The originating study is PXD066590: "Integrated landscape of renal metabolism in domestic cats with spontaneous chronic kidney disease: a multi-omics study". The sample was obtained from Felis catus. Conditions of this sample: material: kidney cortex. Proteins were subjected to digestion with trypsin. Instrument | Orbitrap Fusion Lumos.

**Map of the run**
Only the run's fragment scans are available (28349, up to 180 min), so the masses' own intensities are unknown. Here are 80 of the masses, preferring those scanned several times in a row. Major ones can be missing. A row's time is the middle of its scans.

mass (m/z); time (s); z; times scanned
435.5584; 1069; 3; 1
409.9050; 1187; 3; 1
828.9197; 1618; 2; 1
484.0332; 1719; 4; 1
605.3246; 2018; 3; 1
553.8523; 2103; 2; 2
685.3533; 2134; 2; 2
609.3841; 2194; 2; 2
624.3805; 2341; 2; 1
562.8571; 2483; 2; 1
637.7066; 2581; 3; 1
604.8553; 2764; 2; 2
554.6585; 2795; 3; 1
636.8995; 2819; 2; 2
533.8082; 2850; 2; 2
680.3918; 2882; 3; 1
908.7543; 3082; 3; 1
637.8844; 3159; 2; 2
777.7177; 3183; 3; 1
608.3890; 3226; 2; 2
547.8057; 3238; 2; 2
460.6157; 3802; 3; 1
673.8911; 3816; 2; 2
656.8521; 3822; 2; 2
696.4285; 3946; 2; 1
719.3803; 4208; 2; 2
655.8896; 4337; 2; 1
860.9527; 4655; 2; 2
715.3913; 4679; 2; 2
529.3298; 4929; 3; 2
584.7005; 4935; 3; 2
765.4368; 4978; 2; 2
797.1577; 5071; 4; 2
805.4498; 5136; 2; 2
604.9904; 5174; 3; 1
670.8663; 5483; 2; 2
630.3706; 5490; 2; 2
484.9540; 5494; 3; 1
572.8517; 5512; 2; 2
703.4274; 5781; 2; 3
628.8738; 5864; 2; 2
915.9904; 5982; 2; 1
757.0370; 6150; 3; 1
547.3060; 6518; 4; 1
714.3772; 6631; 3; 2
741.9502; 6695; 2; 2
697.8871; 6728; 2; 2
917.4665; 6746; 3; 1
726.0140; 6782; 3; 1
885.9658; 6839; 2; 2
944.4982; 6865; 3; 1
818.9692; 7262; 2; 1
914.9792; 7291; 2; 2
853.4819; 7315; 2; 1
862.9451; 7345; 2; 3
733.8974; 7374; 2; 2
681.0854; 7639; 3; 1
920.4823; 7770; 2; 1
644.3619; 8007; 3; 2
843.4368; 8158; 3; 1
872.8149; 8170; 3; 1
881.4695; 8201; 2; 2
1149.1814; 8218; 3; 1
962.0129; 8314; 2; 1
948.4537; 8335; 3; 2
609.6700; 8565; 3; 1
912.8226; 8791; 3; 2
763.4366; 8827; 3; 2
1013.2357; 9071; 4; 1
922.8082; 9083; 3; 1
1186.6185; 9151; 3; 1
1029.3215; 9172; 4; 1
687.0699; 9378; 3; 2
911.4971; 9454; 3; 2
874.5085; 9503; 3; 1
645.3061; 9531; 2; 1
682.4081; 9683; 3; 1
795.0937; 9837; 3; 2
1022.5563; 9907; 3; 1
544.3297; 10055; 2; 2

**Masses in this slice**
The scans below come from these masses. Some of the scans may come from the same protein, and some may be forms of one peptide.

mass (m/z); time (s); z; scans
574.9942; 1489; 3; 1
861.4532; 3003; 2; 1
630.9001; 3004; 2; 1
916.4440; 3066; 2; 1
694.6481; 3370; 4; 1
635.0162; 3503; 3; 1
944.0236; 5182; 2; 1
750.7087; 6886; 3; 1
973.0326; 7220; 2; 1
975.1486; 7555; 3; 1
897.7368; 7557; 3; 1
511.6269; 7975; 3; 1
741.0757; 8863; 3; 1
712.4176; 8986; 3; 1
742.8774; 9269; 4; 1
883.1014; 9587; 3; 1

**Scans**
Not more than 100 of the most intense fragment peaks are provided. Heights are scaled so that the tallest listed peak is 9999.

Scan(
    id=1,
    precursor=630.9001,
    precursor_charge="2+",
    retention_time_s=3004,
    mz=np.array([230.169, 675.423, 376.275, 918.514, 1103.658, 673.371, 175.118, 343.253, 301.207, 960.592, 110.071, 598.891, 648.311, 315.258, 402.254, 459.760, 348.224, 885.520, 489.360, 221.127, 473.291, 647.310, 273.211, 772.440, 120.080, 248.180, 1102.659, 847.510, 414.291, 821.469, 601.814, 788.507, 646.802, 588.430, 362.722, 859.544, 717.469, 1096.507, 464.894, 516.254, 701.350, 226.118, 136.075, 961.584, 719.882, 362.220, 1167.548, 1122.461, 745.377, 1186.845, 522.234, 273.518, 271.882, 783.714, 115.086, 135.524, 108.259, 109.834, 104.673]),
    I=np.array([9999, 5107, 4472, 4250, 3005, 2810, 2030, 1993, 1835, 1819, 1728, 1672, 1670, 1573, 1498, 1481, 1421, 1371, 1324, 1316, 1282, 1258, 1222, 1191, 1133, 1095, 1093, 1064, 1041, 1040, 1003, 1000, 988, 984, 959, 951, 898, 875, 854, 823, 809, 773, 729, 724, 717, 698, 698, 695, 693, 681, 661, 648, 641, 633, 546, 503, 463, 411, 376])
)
Labelled peaks: 376.275 [y1 +K[TMT6plex]]; 489.360 [y2 +L]; 588.430 [y3 +V]; 717.469 [y4 +E]; 788.507 [y5 +A]; 859.544 [y6 +A]; 960.592 [y7 +T]; 301.207 [b1 +[TMT6plex]-A]; 402.254 [b2 +T]; 473.291 [b3 +A]; 673.371 [b5 +AE]; 772.440 [b6 +V]; 885.520 [b7 +L]; 273.211 [a1]; 230.169 [cleaved tag]
Possible identities:
- [TMT6plex]-ATAAEVLK[TMT6plex]: very high, 99%
Source protein: Actin interacting protein 3-like C-terminal domain-containing protein (KIAA1217, A0ABI7XN02)

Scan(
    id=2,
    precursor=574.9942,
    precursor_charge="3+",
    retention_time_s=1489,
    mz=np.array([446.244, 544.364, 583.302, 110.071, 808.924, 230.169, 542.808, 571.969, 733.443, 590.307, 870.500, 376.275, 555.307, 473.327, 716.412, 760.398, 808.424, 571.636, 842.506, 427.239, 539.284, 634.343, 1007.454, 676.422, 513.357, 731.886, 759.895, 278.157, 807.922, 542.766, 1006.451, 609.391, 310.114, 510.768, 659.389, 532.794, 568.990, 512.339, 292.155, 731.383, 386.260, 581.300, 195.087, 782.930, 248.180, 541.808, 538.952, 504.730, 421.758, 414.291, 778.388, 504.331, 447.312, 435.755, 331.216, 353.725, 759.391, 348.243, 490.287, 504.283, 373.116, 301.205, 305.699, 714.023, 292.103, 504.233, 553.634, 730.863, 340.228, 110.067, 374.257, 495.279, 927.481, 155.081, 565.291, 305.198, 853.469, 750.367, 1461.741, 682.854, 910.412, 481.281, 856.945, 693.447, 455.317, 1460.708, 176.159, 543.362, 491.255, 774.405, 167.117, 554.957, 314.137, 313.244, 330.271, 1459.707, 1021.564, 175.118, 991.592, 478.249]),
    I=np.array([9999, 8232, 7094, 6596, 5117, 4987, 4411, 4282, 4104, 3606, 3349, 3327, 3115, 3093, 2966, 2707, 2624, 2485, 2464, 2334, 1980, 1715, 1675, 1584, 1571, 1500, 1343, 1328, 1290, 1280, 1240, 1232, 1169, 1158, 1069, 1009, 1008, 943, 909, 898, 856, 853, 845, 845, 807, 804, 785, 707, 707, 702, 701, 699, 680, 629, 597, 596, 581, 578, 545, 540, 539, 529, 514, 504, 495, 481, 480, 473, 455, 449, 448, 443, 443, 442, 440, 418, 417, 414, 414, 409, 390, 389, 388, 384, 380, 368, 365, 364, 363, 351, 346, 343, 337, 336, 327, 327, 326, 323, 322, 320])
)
Labelled peaks: 376.275 [y1 +K[TMT6plex]]; 447.312 [y2 +A]; 544.364 [y3 +P]; 659.389 [y4 +D]; 716.412 [y5 +G]; 853.469 [y6 +H]; 427.239 [y6²⁺]; 301.205 [b1 +[TMT6plex]-A]; 414.291 [b2 +L]; 513.357 [b3 +V]; 676.422 [b4 +Y]; 733.443 [b5 +G]; 870.500 [b6 +H]; 435.755 [b6²⁺]; 504.283 [b7²⁺ +H]; 532.794 [b8²⁺ +G]; 590.307 [b9²⁺ +D]; 495.279 [b7-H2O²⁺]; 581.300 [b9-H2O²⁺]; 842.506 [a6]; 568.990 [precursor-H2O³⁺]; 310.114 [int(HGD)]; 110.071 [immonium H]; 230.169 [cleaved tag]
Possible identities:
- [TMT6plex]-ALVYGHHGDPAK[TMT6plex]: very high, 99%
Source protein: Enoyl-[acyl-carrier-protein] reductase, mitochondrial (MECR, A0ABI8A2T1)

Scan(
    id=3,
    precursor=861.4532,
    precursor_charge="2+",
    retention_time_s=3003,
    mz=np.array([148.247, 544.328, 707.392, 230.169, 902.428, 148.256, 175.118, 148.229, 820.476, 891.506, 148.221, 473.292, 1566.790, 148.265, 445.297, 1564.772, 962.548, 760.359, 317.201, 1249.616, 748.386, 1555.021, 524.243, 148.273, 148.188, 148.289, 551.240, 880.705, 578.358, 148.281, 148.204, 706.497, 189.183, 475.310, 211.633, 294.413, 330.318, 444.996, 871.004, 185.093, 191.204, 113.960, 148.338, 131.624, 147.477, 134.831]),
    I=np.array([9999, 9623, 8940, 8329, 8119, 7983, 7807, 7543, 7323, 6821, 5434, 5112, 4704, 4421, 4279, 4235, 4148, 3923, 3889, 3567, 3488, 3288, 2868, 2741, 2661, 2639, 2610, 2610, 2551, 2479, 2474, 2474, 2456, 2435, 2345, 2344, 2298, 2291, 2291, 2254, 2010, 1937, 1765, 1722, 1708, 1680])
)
Labelled peaks: 175.118 [y1 +R]; 760.359 [y8]; 902.428 [y10 +AA]; 1249.616 [y13 +AYI]; 317.201 [b1 +[TMT6plex]-S]; 473.292 [b3 +GV]; 544.328 [b4 +A]; 707.392 [b5 +Y]; 820.476 [b6 +I]; 891.506 [b7 +A]; 962.548 [b8 +A]; 445.297 [a3]; 230.169 [cleaved tag]
Possible identities:
- [TMT6plex]-SGVAYIAAPSGSAADR: very high, 99%
Source protein: Bifunctional purine biosynthesis protein ATIC (ATIC, A0ABI7ZRX7)

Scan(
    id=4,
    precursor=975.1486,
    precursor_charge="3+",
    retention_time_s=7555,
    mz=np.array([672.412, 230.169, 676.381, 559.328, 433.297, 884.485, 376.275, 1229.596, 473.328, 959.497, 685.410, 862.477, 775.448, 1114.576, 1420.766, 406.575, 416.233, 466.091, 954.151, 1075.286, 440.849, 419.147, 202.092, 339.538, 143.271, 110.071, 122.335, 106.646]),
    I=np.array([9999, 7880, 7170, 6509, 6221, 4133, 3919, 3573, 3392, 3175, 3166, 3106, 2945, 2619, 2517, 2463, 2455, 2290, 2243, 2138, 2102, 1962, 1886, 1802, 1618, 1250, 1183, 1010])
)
Labelled peaks: 376.275 [y1 +K[TMT6plex]]; 433.297 [y2 +G]; 676.381 [y4 +NE]; 775.448 [y5 +V]; 862.477 [y6 +S]; 559.328 [b3 +[TMT6plex]-LES]; 672.412 [b4 +L]; 884.485 [b6 +PD]; 1114.576 [b8 +TE]; 1229.596 [b9 +D]; 959.497 [y7-NH3]; 230.169 [cleaved tag]
Possible identities:
- [TMT6plex]-LESLPDTEDQETMDINSVNEGK[TMT6plex] at M+1: high, 90%
Source protein: non-specific serine/threonine protein kinase (SLK, A0ABI7VZE5)

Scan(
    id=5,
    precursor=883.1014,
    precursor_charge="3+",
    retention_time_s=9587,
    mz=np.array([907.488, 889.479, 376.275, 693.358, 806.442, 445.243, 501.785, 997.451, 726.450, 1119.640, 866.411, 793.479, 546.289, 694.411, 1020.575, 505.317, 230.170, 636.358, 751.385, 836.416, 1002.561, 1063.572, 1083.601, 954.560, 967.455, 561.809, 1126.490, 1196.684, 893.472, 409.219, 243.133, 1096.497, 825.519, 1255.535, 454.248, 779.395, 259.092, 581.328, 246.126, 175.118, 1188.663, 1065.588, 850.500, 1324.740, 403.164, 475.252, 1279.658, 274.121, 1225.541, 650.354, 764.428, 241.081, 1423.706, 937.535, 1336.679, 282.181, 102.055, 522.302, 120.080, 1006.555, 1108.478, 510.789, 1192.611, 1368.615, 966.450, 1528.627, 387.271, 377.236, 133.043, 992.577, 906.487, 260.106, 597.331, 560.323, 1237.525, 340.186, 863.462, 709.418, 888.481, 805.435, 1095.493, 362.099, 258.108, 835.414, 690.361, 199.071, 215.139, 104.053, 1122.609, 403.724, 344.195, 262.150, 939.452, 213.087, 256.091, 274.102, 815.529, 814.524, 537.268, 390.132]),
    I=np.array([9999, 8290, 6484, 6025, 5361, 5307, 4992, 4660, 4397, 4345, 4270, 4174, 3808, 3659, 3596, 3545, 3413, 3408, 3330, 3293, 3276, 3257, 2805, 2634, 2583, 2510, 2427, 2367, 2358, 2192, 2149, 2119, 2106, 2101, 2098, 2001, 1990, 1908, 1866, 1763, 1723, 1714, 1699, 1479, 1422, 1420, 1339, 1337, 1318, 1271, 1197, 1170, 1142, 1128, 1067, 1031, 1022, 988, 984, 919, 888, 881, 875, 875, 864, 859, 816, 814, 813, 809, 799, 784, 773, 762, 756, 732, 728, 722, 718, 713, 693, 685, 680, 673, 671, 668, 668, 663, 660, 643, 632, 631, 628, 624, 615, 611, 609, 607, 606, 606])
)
Labelled peaks: 376.275 [y1 +K[TMT6plex]]; 505.317 [y2 +E]; 636.358 [y3 +M]; 751.385 [y4 +D]; 866.411 [y5 +D]; 997.451 [y6 +M]; 1126.490 [y7 +E]; 1255.535 [y8 +E]; 1368.615 [y9 +L]; 475.252 [b2 +[TMT6plex]-NM]; 546.289 [b3 +A]; 693.358 [b4 +F]; 806.442 [b5 +L]; 907.488 [b6 +T]; 1020.575 [b7 +I]; 1119.640 [b8 +V]; 1108.478 [y7-H2O]; 1237.525 [y8-H2O]; 889.479 [b6-H2O]; 1002.561 [b7-H2O]; 992.577 [a7]; 215.139 [int(LT)]; 241.081 [int(EE-H2O)]; 243.133 [int(LE)]; 246.126 [int(C[Carbamidomethyl]L-CO)]; 259.092 [int(EE)]; 260.106 [int(VC[Carbamidomethyl])]; 274.121 [int(C[Carbamidomethyl]L)]; 362.099 [int(MDD)]; 390.132 [int(EEM)]; 403.164 [int(C[Carbamidomethyl]LE)]; 102.055 [immonium E]; 104.053 [immonium M]; 120.080 [immonium F]; 133.043 [immonium C(cam)]; 230.170 [cleaved tag]
Possible identities:
- [TMT6plex]-NMAFLTIVC[Carbamidomethyl]LEEMDDMEK[TMT6plex]: very high, 99%
Source protein: Gamma-interferon-inducible lysosomal thiol reductase (IFI30, A0ABI8AEH2)
Likely also present: [TMT6plex]-FC[Carbamidomethyl]LEGMEESGSEGLEELIFSR/3 at m/z 883.42, with 175.118 [y1]; 262.150 [y2]; 409.219 [y3]; 522.302 [y4]; 537.268 [b2]; 650.354 [b3]; 764.428 [y6]; 779.395 [b4]; 836.416 [b5]; 893.472 [y7]; 967.455 [b6]; 1006.555 [y8]; 1063.572 [y9]; 1096.497 [b7]; 1192.611 [y10]; 1225.541 [b8]; 1279.658 [y11]; 1336.679 [y12]; 1423.706 [y13]

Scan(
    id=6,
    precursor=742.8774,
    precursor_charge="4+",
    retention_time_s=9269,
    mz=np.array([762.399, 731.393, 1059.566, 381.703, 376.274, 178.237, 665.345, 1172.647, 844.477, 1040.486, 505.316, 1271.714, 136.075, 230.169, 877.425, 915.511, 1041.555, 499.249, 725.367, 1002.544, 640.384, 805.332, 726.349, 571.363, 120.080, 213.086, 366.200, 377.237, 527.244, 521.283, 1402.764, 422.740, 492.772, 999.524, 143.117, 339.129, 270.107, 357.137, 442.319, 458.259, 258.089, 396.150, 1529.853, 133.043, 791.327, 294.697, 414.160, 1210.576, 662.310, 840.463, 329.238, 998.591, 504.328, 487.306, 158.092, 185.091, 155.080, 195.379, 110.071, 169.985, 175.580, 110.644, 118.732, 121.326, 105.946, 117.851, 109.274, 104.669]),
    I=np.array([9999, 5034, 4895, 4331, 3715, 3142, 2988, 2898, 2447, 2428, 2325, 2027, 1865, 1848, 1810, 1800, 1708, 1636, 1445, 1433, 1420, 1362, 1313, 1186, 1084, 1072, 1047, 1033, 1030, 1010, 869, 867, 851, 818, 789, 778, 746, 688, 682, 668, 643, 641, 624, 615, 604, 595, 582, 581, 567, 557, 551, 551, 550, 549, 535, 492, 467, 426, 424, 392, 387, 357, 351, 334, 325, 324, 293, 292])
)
Labelled peaks: 376.274 [y1 +K[TMT6plex]]; 505.316 [y2 +E]; 665.345 [y3 +C[Carbamidomethyl]]; 762.399 [y4 +P]; 381.703 [y4²⁺]; 877.425 [y5 +D]; 1040.486 [y6 +Y]; 329.238 [b1 +[TMT6plex]-V]; 442.319 [b2 +L]; 571.363 [b3 +E]; 731.393 [b4 +C[Carbamidomethyl]]; 844.477 [b5 +L]; 915.511 [b6 +A]; 1002.544 [b7 +S]; 1059.566 [b8 +G]; 1172.647 [b9 +I]; 1271.714 [b10 +V]; 1402.764 [b11 +M]; 487.306 [y2-H2O]; 1041.555 [b8-H2O]; 185.091 [int(PD-CO)]; 213.086 [int(PD)]; 258.089 [int(PC[Carbamidomethyl])]; 270.107 [int(PDG)]; 357.137 [int(PDGS)]; 414.160 [int(PDGSG)]; 527.244 [int(PDGSGI)]; 133.043 [immonium C(cam)]; 136.075 [immonium Y]; 230.169 [cleaved tag]
Possible identities:
- [TMT6plex]-VLEC[Carbamidomethyl]LASGIVMPDGSGIYDPC[Carbamidomethyl]EK[TMT6plex]: very high, 99%
Source protein: Interleukin enhancer binding factor 3 (ILF3, A0ABI7Y6I6)

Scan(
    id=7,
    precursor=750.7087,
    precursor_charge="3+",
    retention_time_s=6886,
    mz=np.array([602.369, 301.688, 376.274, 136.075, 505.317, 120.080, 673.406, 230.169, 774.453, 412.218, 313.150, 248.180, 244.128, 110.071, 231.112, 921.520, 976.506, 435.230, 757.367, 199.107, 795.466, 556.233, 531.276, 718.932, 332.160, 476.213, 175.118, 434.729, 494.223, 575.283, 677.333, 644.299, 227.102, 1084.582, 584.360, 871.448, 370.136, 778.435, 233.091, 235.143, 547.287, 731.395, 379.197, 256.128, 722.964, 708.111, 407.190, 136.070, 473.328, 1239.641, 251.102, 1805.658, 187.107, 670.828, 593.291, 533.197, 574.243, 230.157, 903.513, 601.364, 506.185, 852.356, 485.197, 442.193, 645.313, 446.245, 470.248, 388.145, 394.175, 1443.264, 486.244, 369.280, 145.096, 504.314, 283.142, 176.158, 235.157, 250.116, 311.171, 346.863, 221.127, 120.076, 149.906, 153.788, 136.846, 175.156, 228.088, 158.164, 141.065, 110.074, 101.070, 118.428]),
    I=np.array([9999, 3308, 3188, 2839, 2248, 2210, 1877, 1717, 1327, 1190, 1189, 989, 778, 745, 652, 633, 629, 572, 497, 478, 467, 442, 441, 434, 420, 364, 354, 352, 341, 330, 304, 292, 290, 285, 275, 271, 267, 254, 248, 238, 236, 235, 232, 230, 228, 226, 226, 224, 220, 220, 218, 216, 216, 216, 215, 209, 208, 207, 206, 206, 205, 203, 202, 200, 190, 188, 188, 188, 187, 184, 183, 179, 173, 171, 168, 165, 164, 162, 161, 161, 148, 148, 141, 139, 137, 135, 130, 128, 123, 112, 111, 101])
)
Labelled peaks: 376.274 [y1 +K[TMT6plex]]; 505.317 [y2 +E]; 602.369 [y3 +P]; 301.688 [y3²⁺]; 673.406 [y4 +A]; 774.453 [y5 +T]; 921.520 [y6 +F]; 1084.582 [y7 +Y]; 244.128 [b3 +SGV]; 407.190 [b4 +Y]; 494.223 [b5 +S]; 593.291 [b6 +V]; 584.360 [y3-H2O]; 903.513 [y6-H2O]; 670.828 [y10-NH3²⁺]; 476.213 [b5-H2O]; 575.283 [b6-H2O]; 379.197 [a4]; 187.107 [int(SV)]; 199.107 [int(PE-CO)]; 227.102 [int(PE)]; 233.091 [int(YS-H2O)]; 251.102 [int(YS)]; 120.080 [immonium F]; 136.075 [immonium Y]; 230.169 [cleaved tag]
Possible identities:
- SGVYSVSVGGSDAYFTAPEK[TMT6plex]: very high, 99%
Source protein: Pentraxin family member (CRP, A0ABI7XJI2)

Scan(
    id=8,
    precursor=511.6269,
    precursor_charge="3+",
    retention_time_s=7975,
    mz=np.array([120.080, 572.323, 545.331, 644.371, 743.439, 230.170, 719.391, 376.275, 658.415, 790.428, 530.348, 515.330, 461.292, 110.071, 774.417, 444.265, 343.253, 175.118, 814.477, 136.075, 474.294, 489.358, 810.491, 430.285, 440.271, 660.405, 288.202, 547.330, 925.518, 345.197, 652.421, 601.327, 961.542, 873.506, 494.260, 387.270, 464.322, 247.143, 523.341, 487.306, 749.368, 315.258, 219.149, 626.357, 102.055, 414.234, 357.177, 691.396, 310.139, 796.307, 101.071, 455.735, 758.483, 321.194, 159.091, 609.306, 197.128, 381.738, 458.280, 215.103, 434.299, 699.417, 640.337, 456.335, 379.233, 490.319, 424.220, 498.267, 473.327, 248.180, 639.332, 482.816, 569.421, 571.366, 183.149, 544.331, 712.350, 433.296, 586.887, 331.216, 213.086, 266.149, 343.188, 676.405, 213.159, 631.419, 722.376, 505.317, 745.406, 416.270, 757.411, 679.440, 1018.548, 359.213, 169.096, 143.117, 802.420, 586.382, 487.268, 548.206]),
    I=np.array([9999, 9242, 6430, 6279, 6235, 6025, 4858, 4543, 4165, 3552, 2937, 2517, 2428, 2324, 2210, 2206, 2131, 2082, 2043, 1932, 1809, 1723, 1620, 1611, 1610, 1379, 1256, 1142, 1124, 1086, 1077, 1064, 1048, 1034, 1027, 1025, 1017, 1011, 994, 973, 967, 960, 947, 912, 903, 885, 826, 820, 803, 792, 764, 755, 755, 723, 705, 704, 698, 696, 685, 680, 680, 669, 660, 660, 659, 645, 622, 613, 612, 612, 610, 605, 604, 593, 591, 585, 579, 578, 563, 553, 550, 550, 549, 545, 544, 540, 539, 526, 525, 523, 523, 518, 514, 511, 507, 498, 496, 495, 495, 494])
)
Labelled peaks: 175.118 [y1 +R]; 288.202 [y2 +L]; 387.270 [y3 +V]; 515.330 [y4 +Q]; 644.371 [y5 +E]; 743.439 [y6 +V]; 814.477 [y7 +A]; 961.542 [y8 +F]; 345.197 [b1 +[TMT6plex]-D]; 444.265 [b2 +V]; 572.323 [b3 +Q]; 719.391 [b4 +F]; 790.428 [b5 +A]; 1018.548 [b7 +VE]; 626.357 [y5-H2O]; 416.270 [a2]; 544.331 [a3]; 691.396 [a4]; 357.177 [int(VEQ)]; 101.071 [immonium Q]; 102.055 [immonium E]; 120.080 [immonium F]; 230.170 [cleaved tag]
Possible identities:
- [TMT6plex]-DVQFAVEQVLR: very high, 99%
Source protein: Acylamino-acid-releasing enzyme (RNF123, A0ABI7ZM50)

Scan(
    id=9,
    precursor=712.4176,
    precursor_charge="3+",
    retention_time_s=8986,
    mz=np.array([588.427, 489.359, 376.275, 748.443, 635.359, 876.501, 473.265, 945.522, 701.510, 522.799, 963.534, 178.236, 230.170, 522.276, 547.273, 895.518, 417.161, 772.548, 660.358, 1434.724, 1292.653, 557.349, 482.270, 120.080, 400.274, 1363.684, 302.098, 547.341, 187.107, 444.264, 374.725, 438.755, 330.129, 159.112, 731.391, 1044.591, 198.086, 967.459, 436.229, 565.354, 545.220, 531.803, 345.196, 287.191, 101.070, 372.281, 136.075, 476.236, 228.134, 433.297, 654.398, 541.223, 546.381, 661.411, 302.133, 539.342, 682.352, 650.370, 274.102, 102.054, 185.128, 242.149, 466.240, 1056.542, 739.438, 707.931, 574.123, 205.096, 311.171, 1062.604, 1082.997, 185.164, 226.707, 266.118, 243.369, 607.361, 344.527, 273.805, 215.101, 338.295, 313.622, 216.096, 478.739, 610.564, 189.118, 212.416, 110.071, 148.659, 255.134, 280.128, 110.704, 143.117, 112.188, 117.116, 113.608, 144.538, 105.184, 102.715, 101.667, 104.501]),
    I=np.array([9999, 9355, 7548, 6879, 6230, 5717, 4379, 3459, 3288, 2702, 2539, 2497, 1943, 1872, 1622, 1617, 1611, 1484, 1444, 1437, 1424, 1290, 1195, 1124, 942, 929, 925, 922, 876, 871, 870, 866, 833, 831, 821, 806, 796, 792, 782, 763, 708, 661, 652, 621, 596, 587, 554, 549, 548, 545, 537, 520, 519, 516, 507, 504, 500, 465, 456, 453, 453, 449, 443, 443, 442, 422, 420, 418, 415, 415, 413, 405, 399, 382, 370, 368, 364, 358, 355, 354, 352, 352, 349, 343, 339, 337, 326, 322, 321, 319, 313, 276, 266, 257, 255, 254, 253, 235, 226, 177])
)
Labelled peaks: 376.275 [y1 +K[TMT6plex]]; 489.359 [y2 +I]; 588.427 [y3 +V]; 701.510 [y4 +I]; 772.548 [y5 +A]; 522.276 [b2 +[TMT6plex]-YE]; 635.359 [b3 +I]; 748.443 [b4 +L]; 876.501 [b5 +Q]; 963.534 [b6 +S]; 1062.604 [b7 +V]; 1292.653 [b9 +DD]; 1363.684 [b10 +A]; 1434.724 [b11 +A]; 945.522 [b6-H2O]; 1044.591 [b7-H2O]; 607.361 [a3]; 159.112 [int(SV-CO)]; 185.128 [int(AI)]; 187.107 [int(SV)]; 198.086 [int(QS-H2O)]; 215.101 [int(VD)]; 216.096 [int(QS)]; 242.149 [int(LQ)]; 302.098 [int(DDA)]; 302.133 [int(SVD)]; 330.129 [int(VDD)]; 417.161 [int(SVDD)]; 101.070 [immonium Q]; 102.054 [immonium E]; 136.075 [immonium Y]; 230.170 [cleaved tag]
Possible identities:
- [TMT6plex]-YEILQSVDDAAIVIK[TMT6plex]: very high, 99%
Source protein: Interleukin enhancer binding factor 3 (ILF3, A0ABI7Y6I6)
Likely also present: [TMT6plex]-DVPLETDGLSDWLYQR/3 at m/z 712.70, with 444.264 [b2]; 466.240 [y3]; 654.398 [b4]; 967.459 [y7]; 1056.542 [b8]

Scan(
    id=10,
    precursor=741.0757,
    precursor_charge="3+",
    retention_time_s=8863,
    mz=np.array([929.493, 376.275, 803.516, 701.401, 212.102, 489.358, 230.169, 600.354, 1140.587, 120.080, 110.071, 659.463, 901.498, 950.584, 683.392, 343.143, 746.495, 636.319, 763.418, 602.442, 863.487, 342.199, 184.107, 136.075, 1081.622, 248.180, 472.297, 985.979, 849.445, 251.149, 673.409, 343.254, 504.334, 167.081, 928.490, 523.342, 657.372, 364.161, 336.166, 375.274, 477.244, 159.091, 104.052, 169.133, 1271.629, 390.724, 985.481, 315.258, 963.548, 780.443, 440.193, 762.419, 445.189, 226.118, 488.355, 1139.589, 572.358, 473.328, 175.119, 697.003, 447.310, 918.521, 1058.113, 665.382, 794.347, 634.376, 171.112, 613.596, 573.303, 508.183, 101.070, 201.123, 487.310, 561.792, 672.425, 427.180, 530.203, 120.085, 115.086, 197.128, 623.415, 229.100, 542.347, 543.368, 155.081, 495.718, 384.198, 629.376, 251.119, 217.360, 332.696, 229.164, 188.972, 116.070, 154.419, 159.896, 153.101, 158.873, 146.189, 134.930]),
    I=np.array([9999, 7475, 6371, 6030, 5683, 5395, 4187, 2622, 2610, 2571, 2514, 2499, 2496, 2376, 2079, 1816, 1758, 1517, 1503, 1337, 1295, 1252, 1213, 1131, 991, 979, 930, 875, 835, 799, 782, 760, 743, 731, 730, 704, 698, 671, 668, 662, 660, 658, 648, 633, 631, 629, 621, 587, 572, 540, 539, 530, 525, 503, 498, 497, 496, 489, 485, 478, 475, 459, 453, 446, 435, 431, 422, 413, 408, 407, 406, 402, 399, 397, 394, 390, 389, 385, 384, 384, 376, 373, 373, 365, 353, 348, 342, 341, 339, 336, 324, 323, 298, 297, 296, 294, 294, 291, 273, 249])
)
Labelled peaks: 376.275 [y1 +K[TMT6plex]]; 489.358 [y2 +L]; 602.442 [y3 +L]; 659.463 [y4 +G]; 746.495 [y5 +S]; 803.516 [y6 +G]; 950.584 [y7 +F]; 1081.622 [y8 +M]; 343.254 [b1 +[TMT6plex]-L]; 472.297 [b2 +E]; 600.354 [b3 +Q]; 701.401 [b4 +T]; 929.493 [b6 +PM]; 1140.587 [b8 +PN]; 1271.629 [b9 +M]; 683.392 [b4-H2O]; 780.443 [b5-H2O]; 315.258 [a1]; 572.358 [a3]; 673.409 [a4]; 901.498 [a6]; 171.112 [int(GL)]; 184.107 [int(PN-CO)]; 212.102 [int(PN)]; 229.100 [int(PM)]; 343.143 [int(MPN)]; 440.193 [int(PMPN)]; 101.070 [immonium Q]; 104.052 [immonium M]; 120.080 [immonium F]; 230.169 [cleaved tag]
Possible identities:
- [TMT6plex]-LEQTPMPNMFGSGLLK[TMT6plex]: very high, 99%
Source protein: Peptidase M20 dimerisation domain-containing protein (PM20D1, A0ABI7XTH0)

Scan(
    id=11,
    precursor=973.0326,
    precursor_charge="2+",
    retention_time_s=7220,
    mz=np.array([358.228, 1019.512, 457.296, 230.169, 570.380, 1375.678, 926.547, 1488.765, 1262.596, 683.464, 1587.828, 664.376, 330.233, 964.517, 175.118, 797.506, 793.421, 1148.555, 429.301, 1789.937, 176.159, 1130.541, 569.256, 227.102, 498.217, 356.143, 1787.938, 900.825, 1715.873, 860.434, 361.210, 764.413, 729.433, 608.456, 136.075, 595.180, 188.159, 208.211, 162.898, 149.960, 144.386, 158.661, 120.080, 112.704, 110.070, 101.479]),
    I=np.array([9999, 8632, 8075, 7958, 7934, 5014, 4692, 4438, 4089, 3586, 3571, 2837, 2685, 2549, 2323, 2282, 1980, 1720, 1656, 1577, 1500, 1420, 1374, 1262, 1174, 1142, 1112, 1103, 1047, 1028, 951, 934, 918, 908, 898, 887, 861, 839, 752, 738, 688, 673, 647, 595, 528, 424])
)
Labelled peaks: 175.118 [y1 +R]; 664.376 [y6]; 793.421 [y7 +E]; 1019.512 [y9 +PE]; 1148.555 [y10 +E]; 1262.596 [y11 +N]; 1375.678 [y12 +L]; 1488.765 [y13 +L]; 1587.828 [y14 +V]; 358.228 [b1 +[TMT6plex]-Q]; 457.296 [b2 +V]; 570.380 [b3 +L]; 683.464 [b4 +L]; 797.506 [b5 +N]; 926.547 [b6 +E]; 1130.541 [y10-H2O]; 330.233 [a1]; 429.301 [a2]; 964.517 [precursor-NH3²⁺]; 227.102 [int(EP)]; 356.143 [int(EPE)]; 498.217 [int(PEEAA)]; 569.256 [int(PEEAAA)]; 136.075 [immonium Y]; 230.169 [cleaved tag]
Possible identities:
- [TMT6plex]-QVLLNEPEEAAALYR: very high, 99%
Source protein: Acylamino-acid-releasing enzyme (RNF123, A0ABI7ZM50)

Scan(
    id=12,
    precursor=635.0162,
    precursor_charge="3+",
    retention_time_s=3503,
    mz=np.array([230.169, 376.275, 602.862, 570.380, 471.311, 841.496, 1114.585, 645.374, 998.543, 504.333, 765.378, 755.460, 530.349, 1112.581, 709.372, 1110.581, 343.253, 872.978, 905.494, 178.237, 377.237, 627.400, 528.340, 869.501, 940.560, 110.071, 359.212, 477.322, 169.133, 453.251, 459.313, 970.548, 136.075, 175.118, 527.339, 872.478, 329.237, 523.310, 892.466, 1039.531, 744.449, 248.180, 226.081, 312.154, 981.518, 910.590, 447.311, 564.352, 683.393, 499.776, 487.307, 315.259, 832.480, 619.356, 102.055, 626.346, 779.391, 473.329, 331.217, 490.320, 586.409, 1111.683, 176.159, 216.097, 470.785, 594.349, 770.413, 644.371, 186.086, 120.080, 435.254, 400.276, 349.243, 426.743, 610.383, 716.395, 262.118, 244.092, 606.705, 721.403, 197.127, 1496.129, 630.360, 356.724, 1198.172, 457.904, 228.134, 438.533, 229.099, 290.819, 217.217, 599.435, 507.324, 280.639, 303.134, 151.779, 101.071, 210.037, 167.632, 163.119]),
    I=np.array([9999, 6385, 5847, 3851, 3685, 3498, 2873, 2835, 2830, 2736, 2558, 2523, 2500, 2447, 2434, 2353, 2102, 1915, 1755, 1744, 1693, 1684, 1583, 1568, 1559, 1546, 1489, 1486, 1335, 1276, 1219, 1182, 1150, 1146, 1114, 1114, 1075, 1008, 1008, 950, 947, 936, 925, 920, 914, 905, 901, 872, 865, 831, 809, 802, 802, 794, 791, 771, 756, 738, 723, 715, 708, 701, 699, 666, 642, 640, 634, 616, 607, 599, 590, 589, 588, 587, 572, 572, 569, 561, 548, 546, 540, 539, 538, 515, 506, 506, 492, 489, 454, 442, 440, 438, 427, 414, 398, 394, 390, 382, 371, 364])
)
Labelled peaks: 376.275 [y1 +K[TMT6plex]]; 523.310 [y2 +M[Oxidation]]; 594.349 [y3 +A]; 709.372 [y4 +D]; 905.494 [y6 +PV]; 453.251 [y6²⁺]; 343.253 [b1 +[TMT6plex]-I]; 471.311 [b2 +Q]; 570.380 [b3 +V]; 627.400 [b4 +G]; 755.460 [b5 +Q]; 869.501 [b6 +N]; 998.543 [b7 +E]; 459.313 [y2-CH4SO]; 530.349 [y3-CH4SO]; 645.374 [y4-CH4SO]; 841.496 [y6-CH4SO]; 981.518 [b7-NH3]; 315.259 [a1]; 970.548 [a7]; 312.154 [int(PVD)]; 101.071 [immonium Q]; 102.055 [immonium E]; 230.169 [cleaved tag]
Possible identities:
- [TMT6plex]-IQVGQNEPVDAM[Oxidation]K[TMT6plex]: very high, 99%
Source protein: Fatty acid hydroxylase domain-containing protein (FAXDC2, A0ABI7X008)

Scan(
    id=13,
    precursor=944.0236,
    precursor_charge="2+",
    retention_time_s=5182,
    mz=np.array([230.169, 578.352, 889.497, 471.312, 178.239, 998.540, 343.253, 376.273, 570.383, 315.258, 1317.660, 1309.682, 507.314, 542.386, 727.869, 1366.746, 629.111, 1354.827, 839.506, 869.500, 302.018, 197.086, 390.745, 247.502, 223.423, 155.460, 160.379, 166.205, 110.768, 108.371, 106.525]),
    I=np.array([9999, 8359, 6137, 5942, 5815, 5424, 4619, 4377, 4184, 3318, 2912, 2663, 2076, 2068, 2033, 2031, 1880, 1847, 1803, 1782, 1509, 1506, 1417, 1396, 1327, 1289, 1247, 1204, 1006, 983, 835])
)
Relative to scan 12, the neutral mass is about 15.99 Da lighter. Recurring here: scan 12's b1, b2, b3, b6, b7 and y1. Shifted by that mass: scan 12's y2 to 507.314, y3 to 578.352, y6 to 889.497.
Labelled peaks: 376.273 [y1 +K[TMT6plex]]; 507.314 [y2 +M]; 578.352 [y3 +A]; 889.497 [y6 +PVD]; 1317.660 [y10]; 343.253 [b1 +[TMT6plex]-I]; 471.312 [b2 +Q]; 570.383 [b3 +V]; 869.500 [b6 +GQN]; 998.540 [b7 +E]; 1309.682 [b10 +PVD]; 315.258 [a1]; 542.386 [a3]; 230.169 [cleaved tag]
Possible identities:
- [TMT6plex]-IQVGQNEPVDAMK[TMT6plex]: very high, 99%
Source protein: Fatty acid hydroxylase domain-containing protein (FAXDC2, A0ABI7X008)

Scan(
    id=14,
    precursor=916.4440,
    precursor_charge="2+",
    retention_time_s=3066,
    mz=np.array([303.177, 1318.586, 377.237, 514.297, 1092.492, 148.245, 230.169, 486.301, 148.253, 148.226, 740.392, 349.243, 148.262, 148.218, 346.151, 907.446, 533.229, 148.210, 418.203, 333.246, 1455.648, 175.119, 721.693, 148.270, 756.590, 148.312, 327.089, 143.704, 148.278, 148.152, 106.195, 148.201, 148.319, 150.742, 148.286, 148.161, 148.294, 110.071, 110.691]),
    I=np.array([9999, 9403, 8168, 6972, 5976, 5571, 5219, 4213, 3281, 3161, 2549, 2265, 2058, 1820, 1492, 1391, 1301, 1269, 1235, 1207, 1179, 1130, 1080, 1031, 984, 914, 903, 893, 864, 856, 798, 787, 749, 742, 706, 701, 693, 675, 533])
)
Labelled peaks: 175.119 [y1 +R]; 303.177 [y2 +Q]; 418.203 [y3 +D]; 533.229 [y4 +D]; 1092.492 [y9]; 1318.586 [y11 +PE]; 1455.648 [y12 +H]; 377.237 [b1 +[TMT6plex]-F]; 514.297 [b2 +H]; 740.392 [b4 +PE]; 349.243 [a1]; 486.301 [a2]; 110.071 [immonium H]; 230.169 [cleaved tag]
Possible identities:
- [TMT6plex]-FHPEPYGLEDDQR: very high, 99%
Source protein: Catenin delta 1 (CTNND1, A0ABI8A0H2)

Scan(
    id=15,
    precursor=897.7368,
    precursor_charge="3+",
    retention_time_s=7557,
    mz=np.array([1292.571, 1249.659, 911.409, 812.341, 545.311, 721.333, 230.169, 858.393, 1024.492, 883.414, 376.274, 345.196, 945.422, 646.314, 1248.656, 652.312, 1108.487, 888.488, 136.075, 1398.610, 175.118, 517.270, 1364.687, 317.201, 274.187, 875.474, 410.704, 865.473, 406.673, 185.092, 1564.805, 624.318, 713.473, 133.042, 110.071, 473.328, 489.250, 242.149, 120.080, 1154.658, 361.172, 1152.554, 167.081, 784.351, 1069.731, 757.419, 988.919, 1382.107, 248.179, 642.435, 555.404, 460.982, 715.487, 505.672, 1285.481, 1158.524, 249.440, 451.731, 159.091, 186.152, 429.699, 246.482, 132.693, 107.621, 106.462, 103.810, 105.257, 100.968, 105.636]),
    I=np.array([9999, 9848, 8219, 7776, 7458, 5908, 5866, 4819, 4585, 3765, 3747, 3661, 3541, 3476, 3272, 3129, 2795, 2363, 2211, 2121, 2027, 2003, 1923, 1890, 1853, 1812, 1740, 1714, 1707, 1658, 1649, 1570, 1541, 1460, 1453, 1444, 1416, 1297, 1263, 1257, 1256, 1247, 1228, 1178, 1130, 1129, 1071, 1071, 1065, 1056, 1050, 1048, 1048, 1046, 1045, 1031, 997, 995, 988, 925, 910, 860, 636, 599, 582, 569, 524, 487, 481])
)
Labelled peaks: 175.118 [y1 +R]; 274.187 [y2 +V]; 517.270 [y4 +NE]; 646.314 [y5 +E]; 858.393 [y7 +PD]; 429.699 [y7²⁺]; 945.422 [y8 +S]; 1108.487 [y9 +Y]; 1292.571 [y11 +PS]; 345.196 [b1 +[TMT6plex]-N[Deamidated]]; 489.250 [b3 +GS]; 652.312 [b4 +Y]; 812.341 [b5 +C[Carbamidomethyl]]; 911.409 [b6 +V]; 1024.492 [b7 +L]; 1152.554 [b8 +Q]; 1398.610 [b10 +MD]; 317.201 [a1]; 624.318 [a4]; 784.351 [a5]; 883.414 [a6]; 167.081 [int(PS-H2O)]; 185.092 [int(PS)]; 242.149 [int(LQ)]; 133.042 [immonium C(cam)]; 136.075 [immonium Y]; 230.169 [cleaved tag]
Possible identities:
- [TMT6plex]-N[Deamidated]GSYC[Carbamidomethyl]VLQMDPSYSPDENEVR at M+1: moderate, 80%
Source protein: Bifunctional purine biosynthesis protein ATIC (ATIC, A0ABI7ZRX7), if the peptide is right

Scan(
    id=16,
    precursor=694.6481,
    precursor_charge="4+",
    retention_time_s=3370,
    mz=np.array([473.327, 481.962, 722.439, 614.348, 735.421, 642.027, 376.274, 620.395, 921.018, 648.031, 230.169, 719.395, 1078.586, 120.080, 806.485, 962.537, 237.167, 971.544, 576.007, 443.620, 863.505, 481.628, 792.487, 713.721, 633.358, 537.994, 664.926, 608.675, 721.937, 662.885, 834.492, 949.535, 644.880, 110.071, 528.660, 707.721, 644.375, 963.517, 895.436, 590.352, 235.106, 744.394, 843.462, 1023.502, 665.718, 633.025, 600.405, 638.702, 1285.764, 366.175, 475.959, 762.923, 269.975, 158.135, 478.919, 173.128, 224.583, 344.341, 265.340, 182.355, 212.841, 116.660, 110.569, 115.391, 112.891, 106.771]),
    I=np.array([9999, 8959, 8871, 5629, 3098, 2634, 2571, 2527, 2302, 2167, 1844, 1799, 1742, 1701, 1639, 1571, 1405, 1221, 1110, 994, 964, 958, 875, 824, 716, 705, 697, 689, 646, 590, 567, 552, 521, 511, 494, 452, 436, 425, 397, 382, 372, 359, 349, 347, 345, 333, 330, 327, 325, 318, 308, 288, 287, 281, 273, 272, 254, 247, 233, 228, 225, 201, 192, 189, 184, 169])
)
Labelled peaks: 376.274 [y1 +K[TMT6plex]]; 473.327 [y2 +P]; 237.167 [y2²⁺]; 620.395 [y3 +F]; 735.421 [y4 +D]; 834.492 [y5 +V]; 600.405 [b5²⁺]; 664.926 [b6²⁺ +E]; 443.620 [b6³⁺]; 722.439 [b7²⁺ +D]; 481.962 [b7³⁺]; 806.485 [b9²⁺ +PA]; 537.994 [b9³⁺]; 863.505 [b10²⁺ +N]; 576.007 [b10³⁺]; 921.018 [b11²⁺ +D]; 614.348 [b11³⁺]; 971.544 [b12²⁺ +T]; 648.031 [b12³⁺]; 1078.586 [b14²⁺ +VD]; 719.395 [b14³⁺]; 962.537 [b12-H2O²⁺]; 120.080 [immonium F]; 230.169 [cleaved tag]
Possible identities:
- [TMT6plex]-GK[TMT6plex]K[TMT6plex]PTEDPANDTVDFPK[TMT6plex]: very high, 99%
Source protein: Catenin delta 1 (CTNND1, A0ABI8A0H2)

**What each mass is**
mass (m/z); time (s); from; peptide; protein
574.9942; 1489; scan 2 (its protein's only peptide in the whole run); [TMT6plex]-ALVYGHHGDPAK[TMT6plex]; MECR (rests on one peptide)
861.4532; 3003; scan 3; [TMT6plex]-SGVAYIAAPSGSAADR; ATIC
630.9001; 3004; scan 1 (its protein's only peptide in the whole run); [TMT6plex]-ATAAEVLK[TMT6plex]; Actin interacting protein 3-like C-terminal domain-containing protein (A0ABI7XN02) (rests on one peptide)
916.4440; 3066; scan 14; [TMT6plex]-FHPEPYGLEDDQR; CTNND1
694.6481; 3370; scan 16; [TMT6plex]-GK[TMT6plex]K[TMT6plex]PTEDPANDTVDFPK[TMT6plex]; CTNND1
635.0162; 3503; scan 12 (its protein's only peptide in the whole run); [TMT6plex]-IQVGQNEPVDAM[Oxidation]K[TMT6plex]; FAXDC2 (rests on one peptide)
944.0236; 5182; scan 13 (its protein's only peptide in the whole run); [TMT6plex]-IQVGQNEPVDAMK[TMT6plex]; FAXDC2 (rests on one peptide)
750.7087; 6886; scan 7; SGVYSVSVGGSDAYFTAPEK[TMT6plex]; CRP
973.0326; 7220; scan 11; [TMT6plex]-QVLLNEPEEAAALYR; RNF123
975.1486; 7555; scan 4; [TMT6plex]-LESLPDTEDQETMDINSVNEGK[TMT6plex] at M+1; SLK
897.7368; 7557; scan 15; [TMT6plex]-N[Deamidated]GSYC[Carbamidomethyl]VLQMDPSYSPDENEVR at M+1 (uncertain); ATIC, if the peptide is right
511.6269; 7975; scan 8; [TMT6plex]-DVQFAVEQVLR; RNF123
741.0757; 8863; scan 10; [TMT6plex]-LEQTPMPNMFGSGLLK[TMT6plex]; PM20D1
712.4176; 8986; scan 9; [TMT6plex]-YEILQSVDDAAIVIK[TMT6plex]; ILF3
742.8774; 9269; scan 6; [TMT6plex]-VLEC[Carbamidomethyl]LASGIVMPDGSGIYDPC[Carbamidomethyl]EK[TMT6plex]; ILF3
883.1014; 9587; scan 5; [TMT6plex]-NMAFLTIVC[Carbamidomethyl]LEEMDDMEK[TMT6plex]; IFI30

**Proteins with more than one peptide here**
- Scans 6 and 9: 2 peptides of Interleukin enhancer binding factor 3 (ILF3, A0ABI7Y6I6). These scans cover residues 144-158 and 275-297 of its 706 residues.
- Scans 8 and 11: 2 peptides of Acylamino-acid-releasing enzyme (RNF123, A0ABI7ZM50). These scans cover residues 29-43 and 587-597 of its 757 residues.
- Scans 14 and 16: 2 peptides of Catenin delta 1 (CTNND1, A0ABI8A0H2). These scans cover residues 275-287 and 632-648 of its 962 residues.